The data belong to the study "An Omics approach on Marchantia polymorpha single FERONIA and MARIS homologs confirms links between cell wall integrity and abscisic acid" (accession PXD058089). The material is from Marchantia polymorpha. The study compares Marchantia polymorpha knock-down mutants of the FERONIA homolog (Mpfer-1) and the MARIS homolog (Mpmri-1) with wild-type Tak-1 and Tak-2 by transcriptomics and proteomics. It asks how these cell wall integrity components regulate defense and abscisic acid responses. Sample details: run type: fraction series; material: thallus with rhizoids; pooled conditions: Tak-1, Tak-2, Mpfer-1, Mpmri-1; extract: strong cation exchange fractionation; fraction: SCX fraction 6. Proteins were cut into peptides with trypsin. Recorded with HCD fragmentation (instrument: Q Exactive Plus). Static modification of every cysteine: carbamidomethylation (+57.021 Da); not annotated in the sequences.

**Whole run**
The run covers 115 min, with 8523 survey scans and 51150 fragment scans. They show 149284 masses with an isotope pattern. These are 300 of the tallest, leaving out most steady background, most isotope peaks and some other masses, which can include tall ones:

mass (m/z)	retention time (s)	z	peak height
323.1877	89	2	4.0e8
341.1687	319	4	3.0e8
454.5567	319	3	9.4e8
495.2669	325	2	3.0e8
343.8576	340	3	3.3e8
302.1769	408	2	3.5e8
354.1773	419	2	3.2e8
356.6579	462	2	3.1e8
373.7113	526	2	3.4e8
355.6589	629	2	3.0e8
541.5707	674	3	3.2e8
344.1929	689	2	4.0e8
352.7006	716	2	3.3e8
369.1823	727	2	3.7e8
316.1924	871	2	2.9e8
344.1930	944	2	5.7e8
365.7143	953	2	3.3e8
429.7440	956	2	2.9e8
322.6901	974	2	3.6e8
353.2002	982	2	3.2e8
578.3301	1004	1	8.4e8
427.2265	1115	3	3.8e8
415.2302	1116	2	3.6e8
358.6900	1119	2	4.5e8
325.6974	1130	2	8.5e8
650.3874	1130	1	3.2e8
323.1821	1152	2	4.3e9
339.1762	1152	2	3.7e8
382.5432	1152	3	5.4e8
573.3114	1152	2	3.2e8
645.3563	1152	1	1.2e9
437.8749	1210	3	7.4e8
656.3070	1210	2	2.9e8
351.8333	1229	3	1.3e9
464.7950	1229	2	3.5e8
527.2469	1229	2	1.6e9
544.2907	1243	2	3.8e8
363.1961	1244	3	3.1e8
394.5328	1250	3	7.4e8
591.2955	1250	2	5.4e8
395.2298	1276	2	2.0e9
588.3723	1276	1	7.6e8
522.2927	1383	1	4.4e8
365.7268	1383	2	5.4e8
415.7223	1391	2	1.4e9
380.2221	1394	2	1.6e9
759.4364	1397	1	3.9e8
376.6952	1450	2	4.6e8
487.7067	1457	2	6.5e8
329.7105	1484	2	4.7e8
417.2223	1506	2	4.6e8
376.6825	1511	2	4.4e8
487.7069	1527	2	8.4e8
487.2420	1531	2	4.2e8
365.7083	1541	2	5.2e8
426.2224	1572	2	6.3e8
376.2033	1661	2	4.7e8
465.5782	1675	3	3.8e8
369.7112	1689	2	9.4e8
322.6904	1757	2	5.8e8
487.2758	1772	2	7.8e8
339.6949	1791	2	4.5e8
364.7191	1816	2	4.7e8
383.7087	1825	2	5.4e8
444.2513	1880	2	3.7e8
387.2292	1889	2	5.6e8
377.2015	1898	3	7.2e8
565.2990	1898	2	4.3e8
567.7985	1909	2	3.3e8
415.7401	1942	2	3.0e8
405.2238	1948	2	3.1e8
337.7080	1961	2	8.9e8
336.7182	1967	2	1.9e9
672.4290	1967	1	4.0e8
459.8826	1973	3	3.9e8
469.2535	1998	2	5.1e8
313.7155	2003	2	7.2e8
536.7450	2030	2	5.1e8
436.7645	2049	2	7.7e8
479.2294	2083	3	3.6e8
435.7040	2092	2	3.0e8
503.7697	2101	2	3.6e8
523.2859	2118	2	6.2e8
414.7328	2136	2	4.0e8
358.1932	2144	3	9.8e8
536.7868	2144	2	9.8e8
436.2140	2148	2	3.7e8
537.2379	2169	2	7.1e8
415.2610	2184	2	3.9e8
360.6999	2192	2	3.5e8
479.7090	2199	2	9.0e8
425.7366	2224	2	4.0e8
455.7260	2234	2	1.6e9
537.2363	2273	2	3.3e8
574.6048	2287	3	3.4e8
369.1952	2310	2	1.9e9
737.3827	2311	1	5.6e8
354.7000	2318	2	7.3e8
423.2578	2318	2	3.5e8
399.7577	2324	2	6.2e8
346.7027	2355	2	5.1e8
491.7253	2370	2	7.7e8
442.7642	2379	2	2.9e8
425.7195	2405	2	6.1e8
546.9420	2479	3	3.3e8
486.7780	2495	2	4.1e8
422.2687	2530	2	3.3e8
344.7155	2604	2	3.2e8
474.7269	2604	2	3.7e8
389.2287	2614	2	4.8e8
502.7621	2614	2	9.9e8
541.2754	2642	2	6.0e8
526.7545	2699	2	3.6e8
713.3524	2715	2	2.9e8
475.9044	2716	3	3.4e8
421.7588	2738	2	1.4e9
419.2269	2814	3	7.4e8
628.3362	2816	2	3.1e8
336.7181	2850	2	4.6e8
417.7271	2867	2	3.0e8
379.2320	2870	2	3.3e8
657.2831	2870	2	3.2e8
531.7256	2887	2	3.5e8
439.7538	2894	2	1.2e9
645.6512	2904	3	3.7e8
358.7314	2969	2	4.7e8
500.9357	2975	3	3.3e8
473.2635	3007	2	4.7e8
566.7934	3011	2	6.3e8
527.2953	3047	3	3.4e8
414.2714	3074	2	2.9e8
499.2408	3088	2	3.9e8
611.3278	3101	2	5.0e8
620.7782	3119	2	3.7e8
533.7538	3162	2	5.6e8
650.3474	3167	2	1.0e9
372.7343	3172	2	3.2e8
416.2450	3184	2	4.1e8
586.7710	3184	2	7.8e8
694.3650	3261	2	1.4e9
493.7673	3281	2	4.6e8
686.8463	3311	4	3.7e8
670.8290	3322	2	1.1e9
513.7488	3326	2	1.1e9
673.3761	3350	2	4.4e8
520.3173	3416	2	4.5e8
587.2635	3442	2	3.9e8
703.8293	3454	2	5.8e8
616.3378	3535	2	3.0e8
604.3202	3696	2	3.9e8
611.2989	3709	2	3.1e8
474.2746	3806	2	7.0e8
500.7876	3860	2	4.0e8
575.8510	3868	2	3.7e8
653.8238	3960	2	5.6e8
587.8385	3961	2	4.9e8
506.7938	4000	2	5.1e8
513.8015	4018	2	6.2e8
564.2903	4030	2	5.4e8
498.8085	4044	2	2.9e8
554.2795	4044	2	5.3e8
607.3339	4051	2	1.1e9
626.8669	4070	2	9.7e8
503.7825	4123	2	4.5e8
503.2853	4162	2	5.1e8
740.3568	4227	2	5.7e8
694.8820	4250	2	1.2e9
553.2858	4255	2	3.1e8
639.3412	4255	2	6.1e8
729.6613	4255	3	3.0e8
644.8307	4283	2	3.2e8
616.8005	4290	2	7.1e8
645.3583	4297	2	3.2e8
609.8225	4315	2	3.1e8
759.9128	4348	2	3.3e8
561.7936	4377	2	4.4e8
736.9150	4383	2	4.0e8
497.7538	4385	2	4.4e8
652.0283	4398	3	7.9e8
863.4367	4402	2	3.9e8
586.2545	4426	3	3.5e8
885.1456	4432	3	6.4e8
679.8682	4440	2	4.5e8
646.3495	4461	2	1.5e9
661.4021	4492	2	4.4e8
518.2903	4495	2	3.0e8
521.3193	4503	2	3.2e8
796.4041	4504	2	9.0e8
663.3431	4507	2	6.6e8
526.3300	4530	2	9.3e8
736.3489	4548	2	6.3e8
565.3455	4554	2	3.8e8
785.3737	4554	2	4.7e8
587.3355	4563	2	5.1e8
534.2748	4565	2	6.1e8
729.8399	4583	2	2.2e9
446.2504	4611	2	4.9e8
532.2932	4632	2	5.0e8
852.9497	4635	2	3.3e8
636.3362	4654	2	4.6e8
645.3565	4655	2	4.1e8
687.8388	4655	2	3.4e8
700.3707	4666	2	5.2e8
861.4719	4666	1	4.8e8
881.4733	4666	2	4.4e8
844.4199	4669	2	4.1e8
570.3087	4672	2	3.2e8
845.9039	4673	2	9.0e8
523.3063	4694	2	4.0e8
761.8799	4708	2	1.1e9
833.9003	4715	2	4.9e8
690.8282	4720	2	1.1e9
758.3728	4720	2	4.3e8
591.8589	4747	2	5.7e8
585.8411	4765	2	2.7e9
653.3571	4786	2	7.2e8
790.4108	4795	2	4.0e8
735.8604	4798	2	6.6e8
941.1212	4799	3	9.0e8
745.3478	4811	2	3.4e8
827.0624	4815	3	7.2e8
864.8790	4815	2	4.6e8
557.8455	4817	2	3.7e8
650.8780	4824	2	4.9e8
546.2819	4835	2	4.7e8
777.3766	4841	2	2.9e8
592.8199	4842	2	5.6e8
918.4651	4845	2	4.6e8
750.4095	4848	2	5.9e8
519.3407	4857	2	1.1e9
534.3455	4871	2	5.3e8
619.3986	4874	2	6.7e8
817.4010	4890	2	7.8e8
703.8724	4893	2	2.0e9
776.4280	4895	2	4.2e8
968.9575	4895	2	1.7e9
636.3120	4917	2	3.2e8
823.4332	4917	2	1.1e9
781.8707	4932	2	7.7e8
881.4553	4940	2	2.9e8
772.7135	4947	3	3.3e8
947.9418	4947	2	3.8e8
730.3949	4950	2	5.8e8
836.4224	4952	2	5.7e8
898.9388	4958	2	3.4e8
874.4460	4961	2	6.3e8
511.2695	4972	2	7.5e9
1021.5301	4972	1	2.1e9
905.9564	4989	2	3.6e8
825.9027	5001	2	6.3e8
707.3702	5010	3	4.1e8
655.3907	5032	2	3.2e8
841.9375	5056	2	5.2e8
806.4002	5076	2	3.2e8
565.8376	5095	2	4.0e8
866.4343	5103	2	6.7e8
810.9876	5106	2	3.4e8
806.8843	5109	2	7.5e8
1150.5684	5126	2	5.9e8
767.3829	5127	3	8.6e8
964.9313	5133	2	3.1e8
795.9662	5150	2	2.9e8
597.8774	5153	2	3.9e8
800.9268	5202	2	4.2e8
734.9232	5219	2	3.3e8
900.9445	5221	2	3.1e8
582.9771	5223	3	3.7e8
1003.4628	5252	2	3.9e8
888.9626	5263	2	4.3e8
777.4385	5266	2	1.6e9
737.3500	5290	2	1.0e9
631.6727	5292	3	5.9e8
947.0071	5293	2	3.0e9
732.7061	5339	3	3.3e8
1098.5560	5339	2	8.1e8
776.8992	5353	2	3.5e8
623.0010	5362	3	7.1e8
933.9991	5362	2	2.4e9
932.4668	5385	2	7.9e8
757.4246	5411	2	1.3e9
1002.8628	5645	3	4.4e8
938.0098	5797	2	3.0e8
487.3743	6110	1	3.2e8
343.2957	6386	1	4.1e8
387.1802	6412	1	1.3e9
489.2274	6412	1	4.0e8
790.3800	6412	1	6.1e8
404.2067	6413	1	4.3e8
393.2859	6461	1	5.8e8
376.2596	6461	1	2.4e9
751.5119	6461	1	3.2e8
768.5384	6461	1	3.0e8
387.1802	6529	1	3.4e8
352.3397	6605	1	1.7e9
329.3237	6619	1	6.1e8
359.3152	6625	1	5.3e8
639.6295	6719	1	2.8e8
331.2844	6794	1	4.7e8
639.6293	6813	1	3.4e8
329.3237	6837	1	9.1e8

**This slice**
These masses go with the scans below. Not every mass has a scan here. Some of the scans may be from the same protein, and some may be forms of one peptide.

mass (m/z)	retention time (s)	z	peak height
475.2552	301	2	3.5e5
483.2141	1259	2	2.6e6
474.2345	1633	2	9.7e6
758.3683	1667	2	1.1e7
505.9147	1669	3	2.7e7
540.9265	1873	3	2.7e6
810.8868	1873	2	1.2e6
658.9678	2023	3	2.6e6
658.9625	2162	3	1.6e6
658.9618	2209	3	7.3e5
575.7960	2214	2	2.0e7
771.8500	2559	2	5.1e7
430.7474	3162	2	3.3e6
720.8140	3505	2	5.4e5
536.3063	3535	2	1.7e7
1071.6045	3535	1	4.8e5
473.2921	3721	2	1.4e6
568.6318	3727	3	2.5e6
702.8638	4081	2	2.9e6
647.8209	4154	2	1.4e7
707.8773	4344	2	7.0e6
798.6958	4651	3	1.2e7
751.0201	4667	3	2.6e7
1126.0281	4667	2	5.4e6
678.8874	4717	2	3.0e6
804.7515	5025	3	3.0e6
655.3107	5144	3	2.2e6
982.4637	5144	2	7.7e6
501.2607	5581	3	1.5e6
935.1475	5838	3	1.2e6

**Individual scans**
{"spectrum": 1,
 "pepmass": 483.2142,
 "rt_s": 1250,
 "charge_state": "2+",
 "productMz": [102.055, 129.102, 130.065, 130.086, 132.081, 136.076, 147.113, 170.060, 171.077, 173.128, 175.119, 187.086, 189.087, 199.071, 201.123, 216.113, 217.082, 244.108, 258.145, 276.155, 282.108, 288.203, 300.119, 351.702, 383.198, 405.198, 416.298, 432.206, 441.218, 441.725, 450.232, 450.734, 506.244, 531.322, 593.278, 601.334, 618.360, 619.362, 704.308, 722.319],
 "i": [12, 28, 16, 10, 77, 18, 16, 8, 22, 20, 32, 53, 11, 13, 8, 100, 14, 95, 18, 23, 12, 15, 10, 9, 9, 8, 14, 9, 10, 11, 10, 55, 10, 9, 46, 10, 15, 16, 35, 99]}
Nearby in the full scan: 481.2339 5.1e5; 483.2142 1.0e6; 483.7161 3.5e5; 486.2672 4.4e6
Sequence: GWESTEEK, high, 99%
Protein: Methyltransferase (AXG93_3791s1070, A0A176WNM5)
Fragment annotation:
102.055	imm. E
129.102	y1-H2O
130.086	y1-NH3
147.113	y1
171.077	int ST-H2O
189.087	int ST
199.071	int ES-H2O
216.113	a2
217.082	int ES
244.108	b2
258.145	y2-H2O
276.155	y2
405.198	y3
506.244	y4
593.278	y5
704.308	y6-H2O
722.319	y6

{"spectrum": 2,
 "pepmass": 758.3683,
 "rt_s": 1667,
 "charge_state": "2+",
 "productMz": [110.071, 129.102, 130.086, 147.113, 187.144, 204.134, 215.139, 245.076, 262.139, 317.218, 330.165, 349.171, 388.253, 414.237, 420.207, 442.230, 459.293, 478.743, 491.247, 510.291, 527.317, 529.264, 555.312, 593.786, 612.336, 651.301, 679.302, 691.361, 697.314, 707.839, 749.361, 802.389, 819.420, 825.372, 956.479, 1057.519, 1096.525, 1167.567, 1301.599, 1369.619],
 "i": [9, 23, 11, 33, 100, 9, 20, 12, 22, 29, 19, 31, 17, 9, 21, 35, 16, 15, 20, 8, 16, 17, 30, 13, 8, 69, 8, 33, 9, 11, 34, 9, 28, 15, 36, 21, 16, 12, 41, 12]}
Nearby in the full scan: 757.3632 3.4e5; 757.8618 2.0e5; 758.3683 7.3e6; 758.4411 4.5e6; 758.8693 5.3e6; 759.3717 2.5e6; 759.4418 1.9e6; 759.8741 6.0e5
Sequence: TIDETHQSLAASDK, high, 99%
Protein: Methyltransferase (AXG93_3791s1070, A0A176WNM5)
Fragment annotation:
110.071	imm. H
129.102	y1-H2O
130.086	y1-NH3
147.113	y1
187.144	a2
215.139	b2
245.076	int DE
262.139	y2
330.165	b3
349.171	y3
420.207	y4
478.743	y9(2+)
491.247	y5
529.264	y10(2+)
593.786	y11(2+)
651.301	y12(2+)
679.302	b6-H2O
691.361	y7
697.314	b6
707.839	y13(2+)
749.361	parent-H2O(2+)
802.389	y8-NH3
819.420	y8
825.372	b7
956.479	y9
1057.519	y10
1096.525	b10
1167.567	b11
1301.599	y12
1369.619	b13

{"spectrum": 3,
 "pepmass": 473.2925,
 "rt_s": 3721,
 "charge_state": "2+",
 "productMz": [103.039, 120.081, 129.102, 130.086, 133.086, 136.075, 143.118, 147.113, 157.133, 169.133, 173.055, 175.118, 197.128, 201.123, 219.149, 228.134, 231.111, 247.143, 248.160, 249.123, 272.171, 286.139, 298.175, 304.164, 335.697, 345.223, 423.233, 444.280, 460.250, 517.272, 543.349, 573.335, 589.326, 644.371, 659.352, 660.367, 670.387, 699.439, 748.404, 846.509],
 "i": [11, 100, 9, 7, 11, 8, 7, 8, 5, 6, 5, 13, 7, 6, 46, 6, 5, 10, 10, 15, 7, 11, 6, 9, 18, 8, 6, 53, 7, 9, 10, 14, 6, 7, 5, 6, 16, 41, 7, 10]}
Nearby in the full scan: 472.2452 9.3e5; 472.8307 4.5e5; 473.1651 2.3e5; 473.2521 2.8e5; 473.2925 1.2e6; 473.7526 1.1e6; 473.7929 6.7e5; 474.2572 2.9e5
Sequence: VFGVVPVTK, high, 99%
Protein: Pseudouridine synthase I TruA alpha/beta domain-containing protein (AXG93_3756s1390, A0A176VGR3)
Fragment annotation:
120.081	imm. F
129.102	y1-H2O
130.086	y1-NH3
147.113	y1
169.133	int VP-CO
197.128	int VP
201.123	int VT
219.149	a2
247.143	b2
248.160	y2
298.175	int PVT
304.164	b3
444.280	y4
543.349	y5
699.439	y7
846.509	y8

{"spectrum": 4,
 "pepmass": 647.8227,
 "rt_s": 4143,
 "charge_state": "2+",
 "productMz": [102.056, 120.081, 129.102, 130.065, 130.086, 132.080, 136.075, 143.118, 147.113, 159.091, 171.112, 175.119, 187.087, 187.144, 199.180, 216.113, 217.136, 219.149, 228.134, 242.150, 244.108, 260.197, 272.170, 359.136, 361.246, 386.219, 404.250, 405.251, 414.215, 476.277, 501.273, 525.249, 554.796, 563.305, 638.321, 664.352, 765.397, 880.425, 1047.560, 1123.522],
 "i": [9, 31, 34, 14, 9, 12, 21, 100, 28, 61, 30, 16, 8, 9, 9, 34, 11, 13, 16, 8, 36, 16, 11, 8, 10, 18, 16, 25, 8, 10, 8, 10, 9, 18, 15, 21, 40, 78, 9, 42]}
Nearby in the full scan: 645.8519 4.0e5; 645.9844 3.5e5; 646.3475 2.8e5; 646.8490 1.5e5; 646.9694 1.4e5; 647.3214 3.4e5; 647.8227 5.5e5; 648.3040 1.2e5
Sequence: GLGWDTTSDTLK picked at isotope +1, high, 99%
Protein: RRM domain-containing protein (AXG93_17s1010, A0A176VI22)
Fragment annotation:
129.102	y1-H2O
130.086	y1-NH3
143.118	a2
147.113	y1
159.091	imm. W
171.112	b2
216.113	int GW-CO
228.134	b3
244.108	int GW
260.197	y2
359.136	int GWD
361.246	y3
386.219	a4
414.215	b4
476.277	y4
525.249	y9-NH3(2+)
563.305	y5
638.321	parent-H2O(2+)
664.352	y6
765.397	y7
880.425	y8
1123.522	y10

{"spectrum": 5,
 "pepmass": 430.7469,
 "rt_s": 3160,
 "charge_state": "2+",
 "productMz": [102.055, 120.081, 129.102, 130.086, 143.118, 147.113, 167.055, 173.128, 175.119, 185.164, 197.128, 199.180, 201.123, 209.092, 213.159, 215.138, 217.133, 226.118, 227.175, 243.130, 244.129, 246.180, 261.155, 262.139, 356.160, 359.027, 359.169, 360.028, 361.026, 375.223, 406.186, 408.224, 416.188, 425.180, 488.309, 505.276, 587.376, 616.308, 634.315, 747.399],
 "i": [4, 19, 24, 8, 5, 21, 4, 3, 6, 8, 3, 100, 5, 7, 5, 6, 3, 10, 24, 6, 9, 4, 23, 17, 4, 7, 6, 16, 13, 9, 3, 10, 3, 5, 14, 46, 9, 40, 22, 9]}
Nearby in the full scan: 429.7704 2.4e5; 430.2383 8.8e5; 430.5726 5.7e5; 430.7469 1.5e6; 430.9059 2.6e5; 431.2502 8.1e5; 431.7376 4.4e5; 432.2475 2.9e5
Sequence: LIEPFNK, high, 99%
Protein: RRM domain-containing protein (AXG93_17s1010, A0A176VI22)
Fragment annotation:
102.055	imm. E
120.081	imm. F
129.102	y1-H2O
130.086	y1-NH3
147.113	y1
199.180	a2
227.175	b2
244.129	y2-NH3
261.155	y2
359.169	int PFN
408.224	y3
505.276	y4
616.308	y5-H2O
634.315	y5
747.399	y6

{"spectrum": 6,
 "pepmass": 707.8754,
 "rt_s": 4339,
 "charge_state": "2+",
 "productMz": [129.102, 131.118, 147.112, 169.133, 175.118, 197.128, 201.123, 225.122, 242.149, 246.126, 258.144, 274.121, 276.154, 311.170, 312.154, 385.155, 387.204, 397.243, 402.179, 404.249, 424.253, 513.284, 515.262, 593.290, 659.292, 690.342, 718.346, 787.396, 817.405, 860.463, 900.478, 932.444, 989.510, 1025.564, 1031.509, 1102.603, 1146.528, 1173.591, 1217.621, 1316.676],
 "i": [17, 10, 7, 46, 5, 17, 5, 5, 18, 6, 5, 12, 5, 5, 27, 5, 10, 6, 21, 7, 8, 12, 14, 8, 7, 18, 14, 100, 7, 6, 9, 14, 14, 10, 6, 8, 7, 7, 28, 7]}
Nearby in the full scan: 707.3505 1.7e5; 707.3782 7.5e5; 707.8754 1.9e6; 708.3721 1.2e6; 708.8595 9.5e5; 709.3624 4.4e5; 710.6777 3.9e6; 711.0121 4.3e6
Sequence: LQCLIPPPEGYK, high, 99%
Protein: Methyltransferase (AXG93_3791s1070, A0A176WNM5)
Fragment annotation:
129.102	y1-H2O
147.112	y1
225.122	b2-NH3
242.149	b2
246.126	int CL-CO
274.121	int CL
385.155	b3-NH3
387.204	int CLI
402.179	b3
515.262	b4
593.290	y5
690.342	y6
787.396	y7
900.478	y8
1031.509	b9-NH3
1173.591	y10

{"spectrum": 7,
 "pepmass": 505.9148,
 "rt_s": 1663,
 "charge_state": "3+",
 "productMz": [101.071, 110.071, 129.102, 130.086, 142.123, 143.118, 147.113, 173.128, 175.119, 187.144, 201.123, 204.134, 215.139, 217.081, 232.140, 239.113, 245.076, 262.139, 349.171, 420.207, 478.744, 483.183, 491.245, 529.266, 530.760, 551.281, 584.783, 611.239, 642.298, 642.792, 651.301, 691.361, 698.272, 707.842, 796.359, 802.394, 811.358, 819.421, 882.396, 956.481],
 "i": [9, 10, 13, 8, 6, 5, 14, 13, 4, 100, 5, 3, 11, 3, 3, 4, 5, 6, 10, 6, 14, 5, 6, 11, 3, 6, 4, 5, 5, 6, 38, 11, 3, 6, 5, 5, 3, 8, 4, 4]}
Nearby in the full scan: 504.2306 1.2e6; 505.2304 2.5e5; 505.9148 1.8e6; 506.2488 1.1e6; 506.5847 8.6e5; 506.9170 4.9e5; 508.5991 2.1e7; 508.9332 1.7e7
Same neutral mass as scan 2, at another charge and at about the same time. Shared peaks include scan 2's y5, y7, y8, y9, y9(2+), y10(2+), y12(2+) and y13(2+).
Sequence: TIDETHQSLAASDK, high, 99%
Protein: Methyltransferase (AXG93_3791s1070, A0A176WNM5)
Fragment annotation:
101.071	imm. Q
110.071	imm. H
129.102	y1-H2O
130.086	y1-NH3
147.113	y1
173.128	int SL-CO
187.144	a2
201.123	int SL
215.139	b2
217.081	int DE-CO
239.113	int TH
245.076	int DE
262.139	y2
349.171	y3
420.207	y4
478.744	y9(2+)
483.183	int DETH
491.245	y5
529.266	y10(2+)
584.783	y11-H2O(2+)
642.298	y12-H2O(2+)
642.792	y12-NH3(2+)
651.301	y12(2+)
691.361	y7
707.842	y13(2+)
802.394	y8-NH3
819.421	y8
956.481	y9

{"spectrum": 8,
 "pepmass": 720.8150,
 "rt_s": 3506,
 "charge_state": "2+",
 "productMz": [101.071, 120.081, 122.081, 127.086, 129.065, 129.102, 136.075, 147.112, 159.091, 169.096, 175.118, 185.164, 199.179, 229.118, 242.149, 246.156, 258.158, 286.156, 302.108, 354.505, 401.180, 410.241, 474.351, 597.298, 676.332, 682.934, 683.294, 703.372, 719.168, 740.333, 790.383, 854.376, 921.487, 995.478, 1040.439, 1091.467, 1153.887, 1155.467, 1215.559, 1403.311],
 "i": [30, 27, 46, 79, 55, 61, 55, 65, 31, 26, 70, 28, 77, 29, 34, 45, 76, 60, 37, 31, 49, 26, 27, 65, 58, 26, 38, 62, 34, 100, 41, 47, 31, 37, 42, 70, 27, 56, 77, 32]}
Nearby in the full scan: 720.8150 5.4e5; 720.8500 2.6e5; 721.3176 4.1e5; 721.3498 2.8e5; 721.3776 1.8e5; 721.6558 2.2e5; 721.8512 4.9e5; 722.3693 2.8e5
Sequence: VWDADNPSFSM(ox)R, fairly high, 90%
Protein: Transcriptional corepressor LEUNIG (Mp_1g15050, A0AAF6AQC0)
Fragment annotation:
120.081	imm. F
159.091	imm. W
175.118	y1
258.158	a2
286.156	b2
401.180	b3
740.333	y6
790.383	y7-CH4SO
854.376	y7
1040.439	y9
1091.467	y10-CH4SO
1155.467	y10

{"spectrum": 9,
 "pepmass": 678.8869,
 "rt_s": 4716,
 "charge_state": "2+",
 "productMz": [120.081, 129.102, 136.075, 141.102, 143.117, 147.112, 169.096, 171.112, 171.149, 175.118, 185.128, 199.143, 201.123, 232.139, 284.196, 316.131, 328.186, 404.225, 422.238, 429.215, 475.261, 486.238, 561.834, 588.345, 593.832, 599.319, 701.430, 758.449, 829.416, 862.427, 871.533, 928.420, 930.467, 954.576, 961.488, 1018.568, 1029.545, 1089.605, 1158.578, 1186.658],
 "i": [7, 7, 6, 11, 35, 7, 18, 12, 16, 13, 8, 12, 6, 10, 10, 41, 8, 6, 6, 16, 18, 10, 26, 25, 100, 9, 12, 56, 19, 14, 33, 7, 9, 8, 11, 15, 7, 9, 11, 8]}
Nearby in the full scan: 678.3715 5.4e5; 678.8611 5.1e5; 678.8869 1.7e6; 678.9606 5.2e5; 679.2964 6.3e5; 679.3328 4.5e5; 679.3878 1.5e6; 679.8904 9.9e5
Sequence: GIPAM(ox)LGIIATQR, high, 99%
Protein: Methyltransferase (AXG93_3791s1070, A0A176WNM5)
Fragment annotation:
141.102	int PA-CO
143.117	a2
169.096	int PA
171.112	b2
175.118	y1
185.128	int IA
284.196	int LGI
316.131	int PAM(ox)
404.225	y3
422.238	b5-CH4SO
429.215	int IPAM(ox)
475.261	y4
486.238	b5
561.834	y11-CH4SO(2+)
588.345	y5
593.832	y11(2+)
599.319	b6
701.430	y6
758.449	y7
871.533	y8
954.576	y9-CH4SO
1018.568	y9
1089.605	y10
1186.658	y11

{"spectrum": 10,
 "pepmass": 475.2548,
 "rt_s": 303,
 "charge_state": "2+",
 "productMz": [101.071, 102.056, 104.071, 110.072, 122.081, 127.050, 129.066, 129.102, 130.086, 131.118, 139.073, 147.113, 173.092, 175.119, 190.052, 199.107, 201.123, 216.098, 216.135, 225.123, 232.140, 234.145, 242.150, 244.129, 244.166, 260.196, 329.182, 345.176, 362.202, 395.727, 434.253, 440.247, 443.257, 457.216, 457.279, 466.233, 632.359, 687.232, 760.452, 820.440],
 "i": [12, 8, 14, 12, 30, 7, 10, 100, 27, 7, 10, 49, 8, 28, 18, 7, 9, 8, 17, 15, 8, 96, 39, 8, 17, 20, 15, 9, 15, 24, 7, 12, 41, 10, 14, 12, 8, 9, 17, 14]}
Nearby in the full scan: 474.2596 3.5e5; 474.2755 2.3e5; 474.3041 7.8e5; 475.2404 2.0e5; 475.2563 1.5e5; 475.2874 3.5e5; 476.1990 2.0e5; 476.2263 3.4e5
Sequence: (ac)-M(ox)KDKELK, medium, 75%
Protein: Methyltransferase (AXG93_3791s1070, A0A176WNM5), if the peptide is right
Fragment annotation:
102.056	imm. E
129.102	y1-H2O
130.086	y1-NH3
147.113	y1
190.052	b1
260.196	y2
443.257	parent-CH4SO(2+)
632.359	y5
760.452	y6

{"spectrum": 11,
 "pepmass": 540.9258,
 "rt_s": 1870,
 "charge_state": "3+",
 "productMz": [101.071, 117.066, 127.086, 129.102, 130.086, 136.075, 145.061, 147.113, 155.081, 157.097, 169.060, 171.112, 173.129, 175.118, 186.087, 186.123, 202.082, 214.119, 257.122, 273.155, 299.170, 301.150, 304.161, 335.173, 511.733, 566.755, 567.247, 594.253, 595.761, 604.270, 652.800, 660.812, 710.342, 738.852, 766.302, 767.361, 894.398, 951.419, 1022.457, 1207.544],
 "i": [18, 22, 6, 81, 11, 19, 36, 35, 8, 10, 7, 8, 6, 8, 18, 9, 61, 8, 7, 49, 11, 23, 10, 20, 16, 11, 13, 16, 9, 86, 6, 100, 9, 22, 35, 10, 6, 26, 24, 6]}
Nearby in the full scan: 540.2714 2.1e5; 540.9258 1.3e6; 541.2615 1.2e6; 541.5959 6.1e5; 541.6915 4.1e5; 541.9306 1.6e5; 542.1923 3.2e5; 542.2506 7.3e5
Sequence: SGGVLGQAGKGDGSDGMK, high, 99%
Protein: RRM domain-containing protein (AXG93_17s1010, A0A176VI22)
Fragment annotation:
101.071	imm. Q
117.066	a2
129.102	y1-H2O
130.086	y1-NH3
145.061	b2
147.113	y1
157.097	int GV
171.112	int LG
186.087	int GQ
186.123	int GK
202.082	b3
214.119	int GGV
257.122	int GQA
273.155	a4
299.170	int LGQ
301.150	b4
335.173	y3
511.733	y11(2+)
566.755	y12-H2O(2+)
567.247	y12-NH3(2+)
594.253	y6
595.761	y13-NH3(2+)
604.270	y13(2+)
660.812	y14(2+)
710.342	y15(2+)
738.852	y16(2+)
766.302	y8
767.361	y17(2+)
894.398	y9
951.419	y10
1022.457	y11
1207.544	y13

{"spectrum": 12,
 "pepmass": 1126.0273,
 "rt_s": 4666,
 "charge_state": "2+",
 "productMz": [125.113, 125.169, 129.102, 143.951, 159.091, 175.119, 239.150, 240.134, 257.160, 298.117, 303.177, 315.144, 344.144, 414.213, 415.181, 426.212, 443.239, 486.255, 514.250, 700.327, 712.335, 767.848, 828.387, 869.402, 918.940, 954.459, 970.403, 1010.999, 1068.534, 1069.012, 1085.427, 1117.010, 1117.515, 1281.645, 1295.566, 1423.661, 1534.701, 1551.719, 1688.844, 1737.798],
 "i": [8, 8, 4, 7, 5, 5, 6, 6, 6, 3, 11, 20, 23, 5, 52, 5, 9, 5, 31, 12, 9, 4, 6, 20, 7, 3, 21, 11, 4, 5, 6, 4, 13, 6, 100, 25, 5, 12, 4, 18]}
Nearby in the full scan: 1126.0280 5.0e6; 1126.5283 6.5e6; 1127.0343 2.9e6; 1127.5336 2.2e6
Sequence: DDLAVWQKPLDNTCYEQR, high, 99%
Protein: Methyltransferase (AXG93_3791s1070, A0A176WNM5)
Fragment annotation:
159.091	imm. W
175.119	y1
257.160	int QK
303.177	y2
315.144	int WQ
344.144	b3
414.213	y3-H2O
415.181	b4
443.239	int WQK
486.255	a5
514.250	b5
700.327	b6
712.335	y11(2+)
767.848	y12-NH3(2+)
828.387	b7
869.402	y13(2+)
918.940	y14(2+)
954.459	y15(2+)
970.403	y7
1010.999	y16(2+)
1085.427	y8
1117.010	parent-H2O(2+)
1117.515	parent-NH3(2+)
1281.645	b11
1295.566	y10
1423.661	y11
1534.701	y12-NH3
1551.719	y12
1737.798	y13

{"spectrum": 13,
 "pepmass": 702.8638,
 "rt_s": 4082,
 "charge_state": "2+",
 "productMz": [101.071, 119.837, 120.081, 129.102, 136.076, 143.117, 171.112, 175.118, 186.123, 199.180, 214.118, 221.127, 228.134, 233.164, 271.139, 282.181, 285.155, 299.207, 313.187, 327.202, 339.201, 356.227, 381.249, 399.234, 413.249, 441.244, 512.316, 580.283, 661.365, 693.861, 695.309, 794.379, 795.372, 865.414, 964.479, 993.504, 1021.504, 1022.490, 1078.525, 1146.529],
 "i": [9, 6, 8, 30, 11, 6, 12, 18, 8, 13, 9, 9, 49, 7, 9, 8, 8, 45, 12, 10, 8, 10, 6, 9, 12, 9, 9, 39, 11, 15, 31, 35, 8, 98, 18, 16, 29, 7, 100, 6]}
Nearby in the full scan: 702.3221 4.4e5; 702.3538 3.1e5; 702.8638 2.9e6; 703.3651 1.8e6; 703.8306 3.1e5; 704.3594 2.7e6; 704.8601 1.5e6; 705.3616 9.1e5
Sequence: LGGVGGVAVDGNSFR, high, 99%
Protein: Transcriptional corepressor LEUNIG (Mp_1g15050, A0AAF6AQC0)
Fragment annotation:
120.081	imm. F
143.117	a2
171.112	b2
175.118	y1
214.118	int GGV
228.134	b3
271.139	int GGVG
285.155	int GGVA
299.207	a4
313.187	int VGGV
327.202	b4
413.249	a6
441.244	b6
580.283	y5
693.861	parent-H2O(2+)
695.309	y6
794.379	y7
865.414	y8
964.479	y9
1021.504	y10
1078.525	y11

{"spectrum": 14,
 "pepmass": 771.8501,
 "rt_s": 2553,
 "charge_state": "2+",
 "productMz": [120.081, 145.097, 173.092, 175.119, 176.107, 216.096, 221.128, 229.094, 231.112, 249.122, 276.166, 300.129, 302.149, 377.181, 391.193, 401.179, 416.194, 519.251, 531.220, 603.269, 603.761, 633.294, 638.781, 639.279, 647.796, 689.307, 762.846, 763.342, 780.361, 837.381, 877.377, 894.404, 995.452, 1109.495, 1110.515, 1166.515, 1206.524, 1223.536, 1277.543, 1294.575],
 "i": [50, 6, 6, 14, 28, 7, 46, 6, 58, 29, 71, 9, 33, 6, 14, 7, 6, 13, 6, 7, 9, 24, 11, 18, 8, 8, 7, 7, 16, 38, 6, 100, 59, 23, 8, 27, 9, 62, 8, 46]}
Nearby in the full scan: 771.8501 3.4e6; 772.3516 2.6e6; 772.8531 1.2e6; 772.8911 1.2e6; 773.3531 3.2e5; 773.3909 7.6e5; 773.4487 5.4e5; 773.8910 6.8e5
Sequence: FTAGGNTGGFNQDTR, high, 99%
Protein: Methyltransferase (AXG93_3791s1070, A0A176WNM5)
Fragment annotation:
120.081	imm. F
145.097	int TA-CO
173.092	int TA
175.119	y1
216.096	int NT
221.128	a2
229.094	int GGN
231.112	b2-H2O
249.122	b2
276.166	y2
300.129	int AGGN
302.149	b3-H2O
377.181	b4
391.193	y3
416.194	b5-H2O
519.251	y4
531.220	b6-NH3
603.269	y12-H2O(2+)
603.761	y12-NH3(2+)
633.294	y5
638.781	y13-H2O(2+)
639.279	y13-NH3(2+)
647.796	y13(2+)
689.307	y14-H2O(2+)
762.846	parent-H2O(2+)
763.342	b9
780.361	y6
837.381	y7
877.377	y8-NH3
894.404	y8
995.452	y9
1109.495	y10
1166.515	y11
1223.536	y12
1277.543	y13-NH3
1294.575	y13

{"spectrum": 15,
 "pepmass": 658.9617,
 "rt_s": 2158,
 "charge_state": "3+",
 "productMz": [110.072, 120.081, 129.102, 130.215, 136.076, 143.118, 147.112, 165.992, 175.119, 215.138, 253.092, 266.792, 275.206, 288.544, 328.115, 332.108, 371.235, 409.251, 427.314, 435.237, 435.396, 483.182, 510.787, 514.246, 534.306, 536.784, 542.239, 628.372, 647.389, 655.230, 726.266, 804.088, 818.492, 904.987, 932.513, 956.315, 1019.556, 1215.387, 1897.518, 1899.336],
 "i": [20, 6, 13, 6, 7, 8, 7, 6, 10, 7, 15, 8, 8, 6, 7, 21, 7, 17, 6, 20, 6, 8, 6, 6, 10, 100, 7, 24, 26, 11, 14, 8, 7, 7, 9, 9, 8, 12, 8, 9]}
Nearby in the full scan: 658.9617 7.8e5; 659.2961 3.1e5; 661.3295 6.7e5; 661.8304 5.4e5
Sequence: HDTEN(deam)GADDSDGILVCKK, fairly high, 95%
Protein: Methyltransferase (AXG93_3791s1070, A0A176WNM5)
Fragment annotation:
110.072	imm. H
129.102	y1-H2O
147.112	y1
253.092	b2
275.206	y2
328.115	b6(2+)
409.251	y7(2+)
435.237	y3
483.182	b4
534.306	y4
647.389	y5
655.230	b6
726.266	b7
932.513	y8
956.315	b9
1019.556	y9
1215.387	b12

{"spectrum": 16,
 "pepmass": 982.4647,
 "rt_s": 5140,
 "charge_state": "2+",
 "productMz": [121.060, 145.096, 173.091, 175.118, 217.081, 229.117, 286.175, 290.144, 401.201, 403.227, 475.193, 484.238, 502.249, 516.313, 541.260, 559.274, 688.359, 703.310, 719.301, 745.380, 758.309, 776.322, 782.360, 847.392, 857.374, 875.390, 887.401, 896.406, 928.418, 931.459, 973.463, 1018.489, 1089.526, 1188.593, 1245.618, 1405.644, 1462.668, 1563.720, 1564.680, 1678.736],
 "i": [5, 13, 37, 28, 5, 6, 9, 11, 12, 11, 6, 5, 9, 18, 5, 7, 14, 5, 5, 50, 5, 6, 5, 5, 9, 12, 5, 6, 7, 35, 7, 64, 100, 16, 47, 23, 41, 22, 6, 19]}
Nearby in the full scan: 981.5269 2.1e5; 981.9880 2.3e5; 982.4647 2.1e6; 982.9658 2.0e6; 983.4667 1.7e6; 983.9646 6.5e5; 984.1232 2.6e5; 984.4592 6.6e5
Sequence: TALDTGCGVASWGGDLLDR, high, 99%
Protein: Methyltransferase (AXG93_3791s1070, A0A176WNM5)
Fragment annotation:
145.096	a2
173.091	b2
175.118	y1
217.081	int DT
229.117	int LD
286.175	b3
290.144	y2
401.201	b4
403.227	y3
484.238	b5-H2O
502.249	b5
516.313	y4
541.260	b6-H2O
559.274	b6
688.359	y6
719.301	b7
745.380	y7
758.309	b8-H2O
776.322	b8
782.360	y15(2+)
847.392	a9
857.374	b9-H2O
875.390	b9
928.418	b10-H2O
931.459	y8
1018.489	y9
1089.526	y10
1188.593	y11
1245.618	y12
1405.644	y13
1462.668	y14
1563.720	y15
1678.736	y16

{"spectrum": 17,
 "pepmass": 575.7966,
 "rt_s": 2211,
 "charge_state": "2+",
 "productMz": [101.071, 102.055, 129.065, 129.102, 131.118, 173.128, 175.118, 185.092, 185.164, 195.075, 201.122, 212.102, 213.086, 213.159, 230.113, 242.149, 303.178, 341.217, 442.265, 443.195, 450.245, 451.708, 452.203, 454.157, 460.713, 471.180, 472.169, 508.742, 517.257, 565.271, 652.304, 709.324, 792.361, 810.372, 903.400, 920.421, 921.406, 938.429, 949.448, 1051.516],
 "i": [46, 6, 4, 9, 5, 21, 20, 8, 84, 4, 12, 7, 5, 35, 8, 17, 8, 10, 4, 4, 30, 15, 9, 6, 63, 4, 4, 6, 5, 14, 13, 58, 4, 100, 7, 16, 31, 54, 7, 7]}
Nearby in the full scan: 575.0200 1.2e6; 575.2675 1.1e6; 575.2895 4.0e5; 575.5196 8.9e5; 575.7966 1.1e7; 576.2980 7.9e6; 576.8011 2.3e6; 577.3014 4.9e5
Sequence: VLQTGSDFQR, high, 99%
Protein: PCI domain-containing protein (AXG93_1923s1850, A0A176VCI3)
Fragment annotation:
101.071	imm. Q
175.118	y1
185.164	a2
212.102	int QT-H2O
213.159	b2
230.113	int QT
242.149	int LQ
303.178	y2
341.217	b3
442.265	b4
450.245	y3
460.713	y8-H2O(2+)
517.257	y9-H2O(2+)
565.271	y4
652.304	y5
709.324	y6
792.361	y7-H2O
810.372	y7
920.421	y8-H2O
921.406	y8-NH3
938.429	y8
1051.516	y9

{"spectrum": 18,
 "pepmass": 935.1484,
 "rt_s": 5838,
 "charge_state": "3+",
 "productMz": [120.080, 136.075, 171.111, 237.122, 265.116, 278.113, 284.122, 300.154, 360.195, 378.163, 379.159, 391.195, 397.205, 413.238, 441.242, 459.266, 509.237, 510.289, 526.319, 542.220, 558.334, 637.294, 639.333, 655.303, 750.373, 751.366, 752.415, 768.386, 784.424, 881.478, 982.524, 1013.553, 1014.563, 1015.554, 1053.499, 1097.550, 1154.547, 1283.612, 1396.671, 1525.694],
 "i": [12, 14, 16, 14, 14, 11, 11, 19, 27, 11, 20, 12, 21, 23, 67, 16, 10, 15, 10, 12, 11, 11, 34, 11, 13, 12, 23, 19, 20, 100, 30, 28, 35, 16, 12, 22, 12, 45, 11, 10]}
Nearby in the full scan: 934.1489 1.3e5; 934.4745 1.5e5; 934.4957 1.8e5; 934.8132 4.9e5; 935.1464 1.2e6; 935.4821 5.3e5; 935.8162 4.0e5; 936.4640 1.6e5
Sequence: TYNYLLPADLIEIGEDTPPEVVGQR picked at isotope +1, high, 99%
Protein: Pseudouridine synthase I TruA alpha/beta domain-containing protein (AXG93_3756s1390, A0A176VGR3)
Fragment annotation:
136.075	imm. Y
171.111	int IG
237.122	a2
265.116	b2
278.113	int YN
284.122	int PAD
300.154	int ADL
360.195	y3
379.159	b3
391.195	int NYL
397.205	int LPAD
413.238	int ADLI
441.242	y8(2+)
459.266	y4
510.289	int PADLI
542.220	b4
558.334	y5
637.294	b5-H2O
639.333	int PADLIE
655.303	b5
750.373	b6-H2O
751.366	b6-NH3
768.386	b6
784.424	y7
881.478	y8
982.524	y9
1097.550	y10
1283.612	y12

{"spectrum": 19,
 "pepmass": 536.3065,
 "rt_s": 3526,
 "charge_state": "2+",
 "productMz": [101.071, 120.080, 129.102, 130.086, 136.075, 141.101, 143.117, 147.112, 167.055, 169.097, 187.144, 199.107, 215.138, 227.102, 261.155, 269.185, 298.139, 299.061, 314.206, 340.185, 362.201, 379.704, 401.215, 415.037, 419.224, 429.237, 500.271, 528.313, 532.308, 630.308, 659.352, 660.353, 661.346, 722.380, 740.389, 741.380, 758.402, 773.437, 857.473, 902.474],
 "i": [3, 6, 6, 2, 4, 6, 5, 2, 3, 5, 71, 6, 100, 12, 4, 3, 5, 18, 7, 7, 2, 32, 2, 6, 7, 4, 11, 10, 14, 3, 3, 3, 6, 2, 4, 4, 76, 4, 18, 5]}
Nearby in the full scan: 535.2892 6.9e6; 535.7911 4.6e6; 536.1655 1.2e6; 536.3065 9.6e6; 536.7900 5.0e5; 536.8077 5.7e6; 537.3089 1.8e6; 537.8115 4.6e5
Sequence: TLVPELGTNK, high, 99%
Protein: Methyltransferase (AXG93_3791s1070, A0A176WNM5)
Fragment annotation:
129.102	y1-H2O
130.086	y1-NH3
147.112	y1
187.144	a2
199.107	int PE-CO
215.138	b2
227.102	int PE
261.155	y2
314.206	b3
340.185	int PEL
362.201	y3
379.704	y7(2+)
401.215	y4-H2O
419.224	y4
429.237	y8(2+)
532.308	y5
661.346	y6
740.389	y7-H2O
741.380	y7-NH3
758.402	y7
857.473	y8

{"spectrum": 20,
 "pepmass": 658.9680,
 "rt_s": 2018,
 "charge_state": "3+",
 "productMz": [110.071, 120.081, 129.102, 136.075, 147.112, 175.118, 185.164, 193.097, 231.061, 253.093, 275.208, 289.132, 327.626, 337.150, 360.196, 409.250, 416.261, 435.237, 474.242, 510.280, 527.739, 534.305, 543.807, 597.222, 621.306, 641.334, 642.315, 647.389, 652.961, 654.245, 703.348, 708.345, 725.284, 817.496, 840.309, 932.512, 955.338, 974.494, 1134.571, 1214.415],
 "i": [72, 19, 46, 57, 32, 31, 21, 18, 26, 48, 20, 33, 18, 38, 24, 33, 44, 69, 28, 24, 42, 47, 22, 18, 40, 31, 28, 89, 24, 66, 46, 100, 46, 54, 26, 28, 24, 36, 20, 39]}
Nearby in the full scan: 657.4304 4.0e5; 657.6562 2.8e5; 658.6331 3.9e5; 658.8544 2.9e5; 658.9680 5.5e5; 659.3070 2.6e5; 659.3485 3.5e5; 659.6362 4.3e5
Sequence: HDTENGADDSDGILVCKK picked at isotope +1, high, 99%
Protein: Methyltransferase (AXG93_3791s1070, A0A176WNM5)
Fragment annotation:
110.071	imm. H
129.102	y1-H2O
147.112	y1
231.061	int DD
253.093	b2
275.208	y2
289.132	int CK
327.626	b6(2+)
409.250	y7(2+)
435.237	y3
510.280	y9(2+)
534.305	y4
597.222	b5
647.389	y5
652.961	parent-NH3(3+)
654.245	b6
725.284	b7
817.496	y7
840.309	b8
932.512	y8
955.338	b9
1134.571	y10
1214.415	b12

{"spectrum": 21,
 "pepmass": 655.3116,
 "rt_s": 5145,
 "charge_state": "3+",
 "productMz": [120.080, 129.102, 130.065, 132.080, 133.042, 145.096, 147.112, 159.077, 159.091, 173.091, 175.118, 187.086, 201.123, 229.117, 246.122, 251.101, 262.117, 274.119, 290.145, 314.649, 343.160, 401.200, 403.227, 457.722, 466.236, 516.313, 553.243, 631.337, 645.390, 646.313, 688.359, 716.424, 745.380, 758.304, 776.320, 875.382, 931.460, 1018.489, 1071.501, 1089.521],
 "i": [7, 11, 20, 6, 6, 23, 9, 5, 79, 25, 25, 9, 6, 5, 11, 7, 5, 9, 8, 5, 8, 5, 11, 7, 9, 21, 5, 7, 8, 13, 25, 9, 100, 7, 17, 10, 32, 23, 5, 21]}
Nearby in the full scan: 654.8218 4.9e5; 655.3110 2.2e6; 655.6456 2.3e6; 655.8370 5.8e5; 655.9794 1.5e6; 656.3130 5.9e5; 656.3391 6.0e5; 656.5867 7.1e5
The same neutral mass as scan 16, in a different charge state and at about the same time. Shared peaks include scan 16's y2, y3, y4, y6, y7, y8, y9 and y10.
Sequence: TALDTGCGVASWGGDLLDR, high, 99%
Protein: Methyltransferase (AXG93_3791s1070, A0A176WNM5)
Fragment annotation:
133.042	imm. C(cam)
145.096	a2
159.077	int TG
159.091	imm. W
173.091	b2
175.118	y1
201.123	int LD-CO
229.117	int LD
246.122	int SW-CO
274.119	int SW
290.145	y2
343.160	int GGDL
401.200	b4
403.227	y3
457.722	y8-NH3(2+)
466.236	y8(2+)
516.313	y4
631.337	y5
688.359	y6
745.380	y7
758.304	b8-H2O
776.320	b8
875.382	b9
931.460	y8
1018.489	y9
1089.521	y10

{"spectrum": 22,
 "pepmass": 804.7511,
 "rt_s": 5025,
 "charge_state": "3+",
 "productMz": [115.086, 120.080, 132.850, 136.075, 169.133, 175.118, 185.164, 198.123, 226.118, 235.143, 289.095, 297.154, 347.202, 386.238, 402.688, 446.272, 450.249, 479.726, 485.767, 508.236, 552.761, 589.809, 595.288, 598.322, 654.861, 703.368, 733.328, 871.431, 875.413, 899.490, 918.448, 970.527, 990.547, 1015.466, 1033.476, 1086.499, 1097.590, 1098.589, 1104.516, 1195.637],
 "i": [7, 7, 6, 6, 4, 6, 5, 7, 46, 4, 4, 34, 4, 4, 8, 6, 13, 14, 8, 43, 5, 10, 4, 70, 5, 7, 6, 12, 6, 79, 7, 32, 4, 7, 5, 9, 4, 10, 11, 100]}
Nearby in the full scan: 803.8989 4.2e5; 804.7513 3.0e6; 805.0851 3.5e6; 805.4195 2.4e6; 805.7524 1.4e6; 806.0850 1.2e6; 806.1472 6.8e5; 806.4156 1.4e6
Sequence: MTVCQLAATGALPQAPVQEVATR, high, 99%
Protein: RRM domain-containing protein (AXG93_17s1010, A0A176VI22)
Fragment annotation:
175.118	y1
198.123	int PQ-CO
226.118	int PQ
289.095	int CQ
297.154	int PQA
347.202	y3
446.272	y4
450.249	y8(2+)
485.767	y9(2+)
589.809	y11-NH3(2+)
598.322	y11(2+)
654.861	y12(2+)
703.368	y6
733.328	b6
875.413	b8
899.490	y8
970.527	y9
1015.466	b10-H2O
1033.476	b10
1086.499	b11-H2O
1098.589	y10
1104.516	b11
1195.637	y11

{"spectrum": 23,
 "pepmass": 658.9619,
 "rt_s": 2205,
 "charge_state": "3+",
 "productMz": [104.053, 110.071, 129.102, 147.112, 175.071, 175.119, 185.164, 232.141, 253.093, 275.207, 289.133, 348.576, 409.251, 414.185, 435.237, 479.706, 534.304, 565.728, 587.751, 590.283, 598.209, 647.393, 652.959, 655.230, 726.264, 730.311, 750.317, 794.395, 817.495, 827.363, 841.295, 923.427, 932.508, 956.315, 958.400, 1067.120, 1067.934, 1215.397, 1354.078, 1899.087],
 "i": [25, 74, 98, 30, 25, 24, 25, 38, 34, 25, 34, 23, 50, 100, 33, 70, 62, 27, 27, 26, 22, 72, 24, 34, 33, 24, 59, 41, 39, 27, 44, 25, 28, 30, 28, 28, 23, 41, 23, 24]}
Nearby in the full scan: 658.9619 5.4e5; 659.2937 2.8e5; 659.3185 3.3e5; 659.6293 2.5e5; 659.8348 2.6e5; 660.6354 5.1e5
Same precursor as scan 15. Recurring here: scan 15's b9, b12, y1, y2, y3, y4, y5 and y7(2+).
Sequence: HDTEN(deam)GADDSDGILVCKK, fairly high, 95%
Protein: Methyltransferase (AXG93_3791s1070, A0A176WNM5)
Fragment annotation:
110.071	imm. H
129.102	y1-H2O
147.112	y1
253.093	b2
275.207	y2
289.133	int CK
409.251	y7(2+)
435.237	y3
534.304	y4
598.209	b5
647.393	y5
652.959	parent-H2O(3+)
655.230	b6
726.264	b7
817.495	y7
841.295	b8
956.315	b9
1215.397	b12

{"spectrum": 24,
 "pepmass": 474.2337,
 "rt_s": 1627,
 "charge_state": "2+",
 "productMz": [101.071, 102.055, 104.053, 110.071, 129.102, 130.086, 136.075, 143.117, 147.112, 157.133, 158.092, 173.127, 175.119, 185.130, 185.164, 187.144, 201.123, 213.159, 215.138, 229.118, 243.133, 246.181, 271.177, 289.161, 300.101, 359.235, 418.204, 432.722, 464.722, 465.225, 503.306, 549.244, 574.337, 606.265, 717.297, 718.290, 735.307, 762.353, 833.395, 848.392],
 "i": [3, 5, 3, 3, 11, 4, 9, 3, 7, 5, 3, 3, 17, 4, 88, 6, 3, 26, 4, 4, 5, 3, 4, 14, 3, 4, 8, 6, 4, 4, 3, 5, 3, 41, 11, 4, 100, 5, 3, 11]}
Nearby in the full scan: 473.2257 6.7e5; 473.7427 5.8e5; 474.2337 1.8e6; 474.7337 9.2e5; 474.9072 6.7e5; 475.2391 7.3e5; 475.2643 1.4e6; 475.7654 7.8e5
Sequence: VIEGMEGGR, high, 99%
Protein: PCI domain-containing protein (AXG93_1923s1850, A0A176VCI3)
Fragment annotation:
102.055	imm. E
104.053	imm. M
158.092	y1-NH3
175.119	y1
185.164	a2
213.159	b2
215.138	int IE-CO
243.133	int IE
289.161	y3
418.204	y4
465.225	parent-H2O(2+)
549.244	y5
606.265	y6
717.297	y7-H2O
735.307	y7
848.392	y8

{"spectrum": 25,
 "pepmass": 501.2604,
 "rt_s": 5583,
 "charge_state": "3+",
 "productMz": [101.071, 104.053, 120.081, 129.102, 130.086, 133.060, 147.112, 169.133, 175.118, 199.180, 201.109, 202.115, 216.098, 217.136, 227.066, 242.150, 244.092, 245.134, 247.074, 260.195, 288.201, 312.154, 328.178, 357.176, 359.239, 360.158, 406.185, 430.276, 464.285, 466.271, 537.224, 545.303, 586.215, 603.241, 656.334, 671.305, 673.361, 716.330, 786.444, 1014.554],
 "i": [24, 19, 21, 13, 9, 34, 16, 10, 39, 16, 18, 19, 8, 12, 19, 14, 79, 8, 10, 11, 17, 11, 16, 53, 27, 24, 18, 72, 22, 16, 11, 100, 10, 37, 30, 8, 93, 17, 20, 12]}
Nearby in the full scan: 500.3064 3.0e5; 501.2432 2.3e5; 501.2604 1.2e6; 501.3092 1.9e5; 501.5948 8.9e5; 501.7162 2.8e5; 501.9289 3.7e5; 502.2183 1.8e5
Sequence: DQLMDILQDAAIR, high, 99%
Protein: RRM domain-containing protein (AXG93_17s1010, A0A176VI22)
Fragment annotation:
101.071	imm. Q
104.053	imm. M
175.118	y1
216.098	a2
227.066	b2-NH3
242.150	int QL
244.092	b2
247.074	int MD
288.201	y2
328.178	y6-H2O(2+)
357.176	b3
359.239	y3
360.158	int LMD
430.276	y4
545.303	y5
586.215	b5-NH3
603.241	b5
656.334	y6-NH3
673.361	y6
716.330	b6
786.444	y7
1014.554	y9

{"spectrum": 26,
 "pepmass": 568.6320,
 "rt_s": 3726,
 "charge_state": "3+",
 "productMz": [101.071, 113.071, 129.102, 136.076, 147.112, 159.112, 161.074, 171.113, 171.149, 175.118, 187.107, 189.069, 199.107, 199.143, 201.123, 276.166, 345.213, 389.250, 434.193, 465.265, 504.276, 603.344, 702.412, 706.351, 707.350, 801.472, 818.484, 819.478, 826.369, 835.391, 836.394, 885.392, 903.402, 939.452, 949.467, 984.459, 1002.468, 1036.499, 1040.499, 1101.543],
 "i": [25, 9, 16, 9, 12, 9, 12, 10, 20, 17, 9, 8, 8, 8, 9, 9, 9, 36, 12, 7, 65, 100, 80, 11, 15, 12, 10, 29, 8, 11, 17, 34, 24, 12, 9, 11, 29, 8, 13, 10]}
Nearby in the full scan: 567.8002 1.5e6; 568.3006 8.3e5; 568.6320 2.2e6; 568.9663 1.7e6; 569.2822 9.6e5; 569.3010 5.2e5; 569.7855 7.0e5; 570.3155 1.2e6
Sequence: KVEEN(deam)GTGSVVVDLTR, medium, 80%
Protein: RRM domain-containing protein (AXG93_17s1010, A0A176VI22), if the peptide is right
Fragment annotation:
159.112	int SV-CO
171.149	int VV-CO
175.118	y1
187.107	int SV
199.143	int VV
276.166	y2
389.250	y3
504.276	y4
603.344	y5
702.412	y6
706.351	b14-NH3(2+)
801.472	y7
885.392	b9-H2O
903.402	b9
984.459	b10-H2O
1002.468	b10
1101.543	b11

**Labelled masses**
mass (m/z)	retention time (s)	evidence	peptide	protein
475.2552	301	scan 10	(ac)-M(ox)KDKELK (uncertain)	Methyltransferase (A0A176WNM5), if the peptide is right
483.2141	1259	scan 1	GWESTEEK	Methyltransferase (A0A176WNM5)
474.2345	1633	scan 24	VIEGMEGGR	PCI domain-containing protein (A0A176VCI3)
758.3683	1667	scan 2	TIDETHQSLAASDK	Methyltransferase (A0A176WNM5)
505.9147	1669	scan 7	TIDETHQSLAASDK	Methyltransferase (A0A176WNM5)
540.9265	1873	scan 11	SGGVLGQAGKGDGSDGMK	RRM domain-containing protein (A0A176VI22)
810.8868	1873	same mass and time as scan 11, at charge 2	SGGVLGQAGKGDGSDGMK	RRM domain-containing protein (A0A176VI22)
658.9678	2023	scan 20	HDTENGADDSDGILVCKK picked at isotope +1	Methyltransferase (A0A176WNM5)
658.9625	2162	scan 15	HDTEN(deam)GADDSDGILVCKK	Methyltransferase (A0A176WNM5)
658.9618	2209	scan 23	HDTEN(deam)GADDSDGILVCKK	Methyltransferase (A0A176WNM5)
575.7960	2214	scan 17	VLQTGSDFQR	PCI domain-containing protein (A0A176VCI3)
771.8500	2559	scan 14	FTAGGNTGGFNQDTR	Methyltransferase (A0A176WNM5)
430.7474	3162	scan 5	LIEPFNK	RRM domain-containing protein (A0A176VI22)
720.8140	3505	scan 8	VWDADNPSFSM(ox)R	Transcriptional corepressor LEUNIG (A0AAF6AQC0)
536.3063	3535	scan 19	TLVPELGTNK	Methyltransferase (A0A176WNM5)
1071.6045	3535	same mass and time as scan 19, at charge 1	TLVPELGTNK	Methyltransferase (A0A176WNM5)
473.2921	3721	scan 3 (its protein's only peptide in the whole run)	VFGVVPVTK	Pseudouridine synthase I TruA alpha/beta domain-containing protein (A0A176VGR3) (rests on one peptide)
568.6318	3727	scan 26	KVEEN(deam)GTGSVVVDLTR (uncertain)	RRM domain-containing protein (A0A176VI22), if the peptide is right
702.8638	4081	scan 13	LGGVGGVAVDGNSFR	Transcriptional corepressor LEUNIG (A0AAF6AQC0)
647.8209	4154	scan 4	GLGWDTTSDTLK picked at isotope +1	RRM domain-containing protein (A0A176VI22)
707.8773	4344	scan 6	LQCLIPPPEGYK	Methyltransferase (A0A176WNM5)
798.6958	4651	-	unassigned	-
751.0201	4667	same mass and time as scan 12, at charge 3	DDLAVWQKPLDNTCYEQR	Methyltransferase (A0A176WNM5)
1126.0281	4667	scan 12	DDLAVWQKPLDNTCYEQR	Methyltransferase (A0A176WNM5)
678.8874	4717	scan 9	GIPAM(ox)LGIIATQR	Methyltransferase (A0A176WNM5)
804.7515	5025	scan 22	MTVCQLAATGALPQAPVQEVATR	RRM domain-containing protein (A0A176VI22)
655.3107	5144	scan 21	TALDTGCGVASWGGDLLDR	Methyltransferase (A0A176WNM5)
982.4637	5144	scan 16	TALDTGCGVASWGGDLLDR	Methyltransferase (A0A176WNM5)
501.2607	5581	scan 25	DQLMDILQDAAIR	RRM domain-containing protein (A0A176VI22)
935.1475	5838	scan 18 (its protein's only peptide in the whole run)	TYNYLLPADLIEIGEDTPPEVVGQR picked at isotope +1	Pseudouridine synthase I TruA alpha/beta domain-containing protein (A0A176VGR3) (rests on one peptide)

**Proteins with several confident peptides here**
- Scans 1, 2, 6, 7, 9, 12, 14, 15, 16, 19, 20, 21 and 23: 9 peptides of Methyltransferase (AXG93_3791s1070, A0A176WNM5). These scans cover residues 79-92, 145-156, 229-247, 271-283, 339-346, 370-387, 445-459, 470-479 and 603-620 of its 632 residues. Scan 10 may belong here too.
- Scans 3 and 18: 2 peptides of Pseudouridine synthase I TruA alpha/beta domain-containing protein (AXG93_3756s1390, A0A176VGR3). These scans cover residues 262-270 and 282-306 of its 680 residues.
- Scans 4, 5, 11, 22 and 25: 5 peptides of RRM domain-containing protein (AXG93_17s1010, A0A176VI22). These scans cover residues 166-185, 210-221, 273-295 and 378-395 of its 620 residues. Scan 26 may belong here too.
- Scans 8 and 13: 2 peptides of Transcriptional corepressor LEUNIG (Mp_1g15050, A0AAF6AQC0). These scans cover residues 186-200 and 437-448 of its 649 residues.
- Scans 17 and 24: 2 peptides of PCI domain-containing protein (AXG93_1923s1850, A0A176VCI3). These scans cover residues 2-10 and 419-428 of its 469 residues.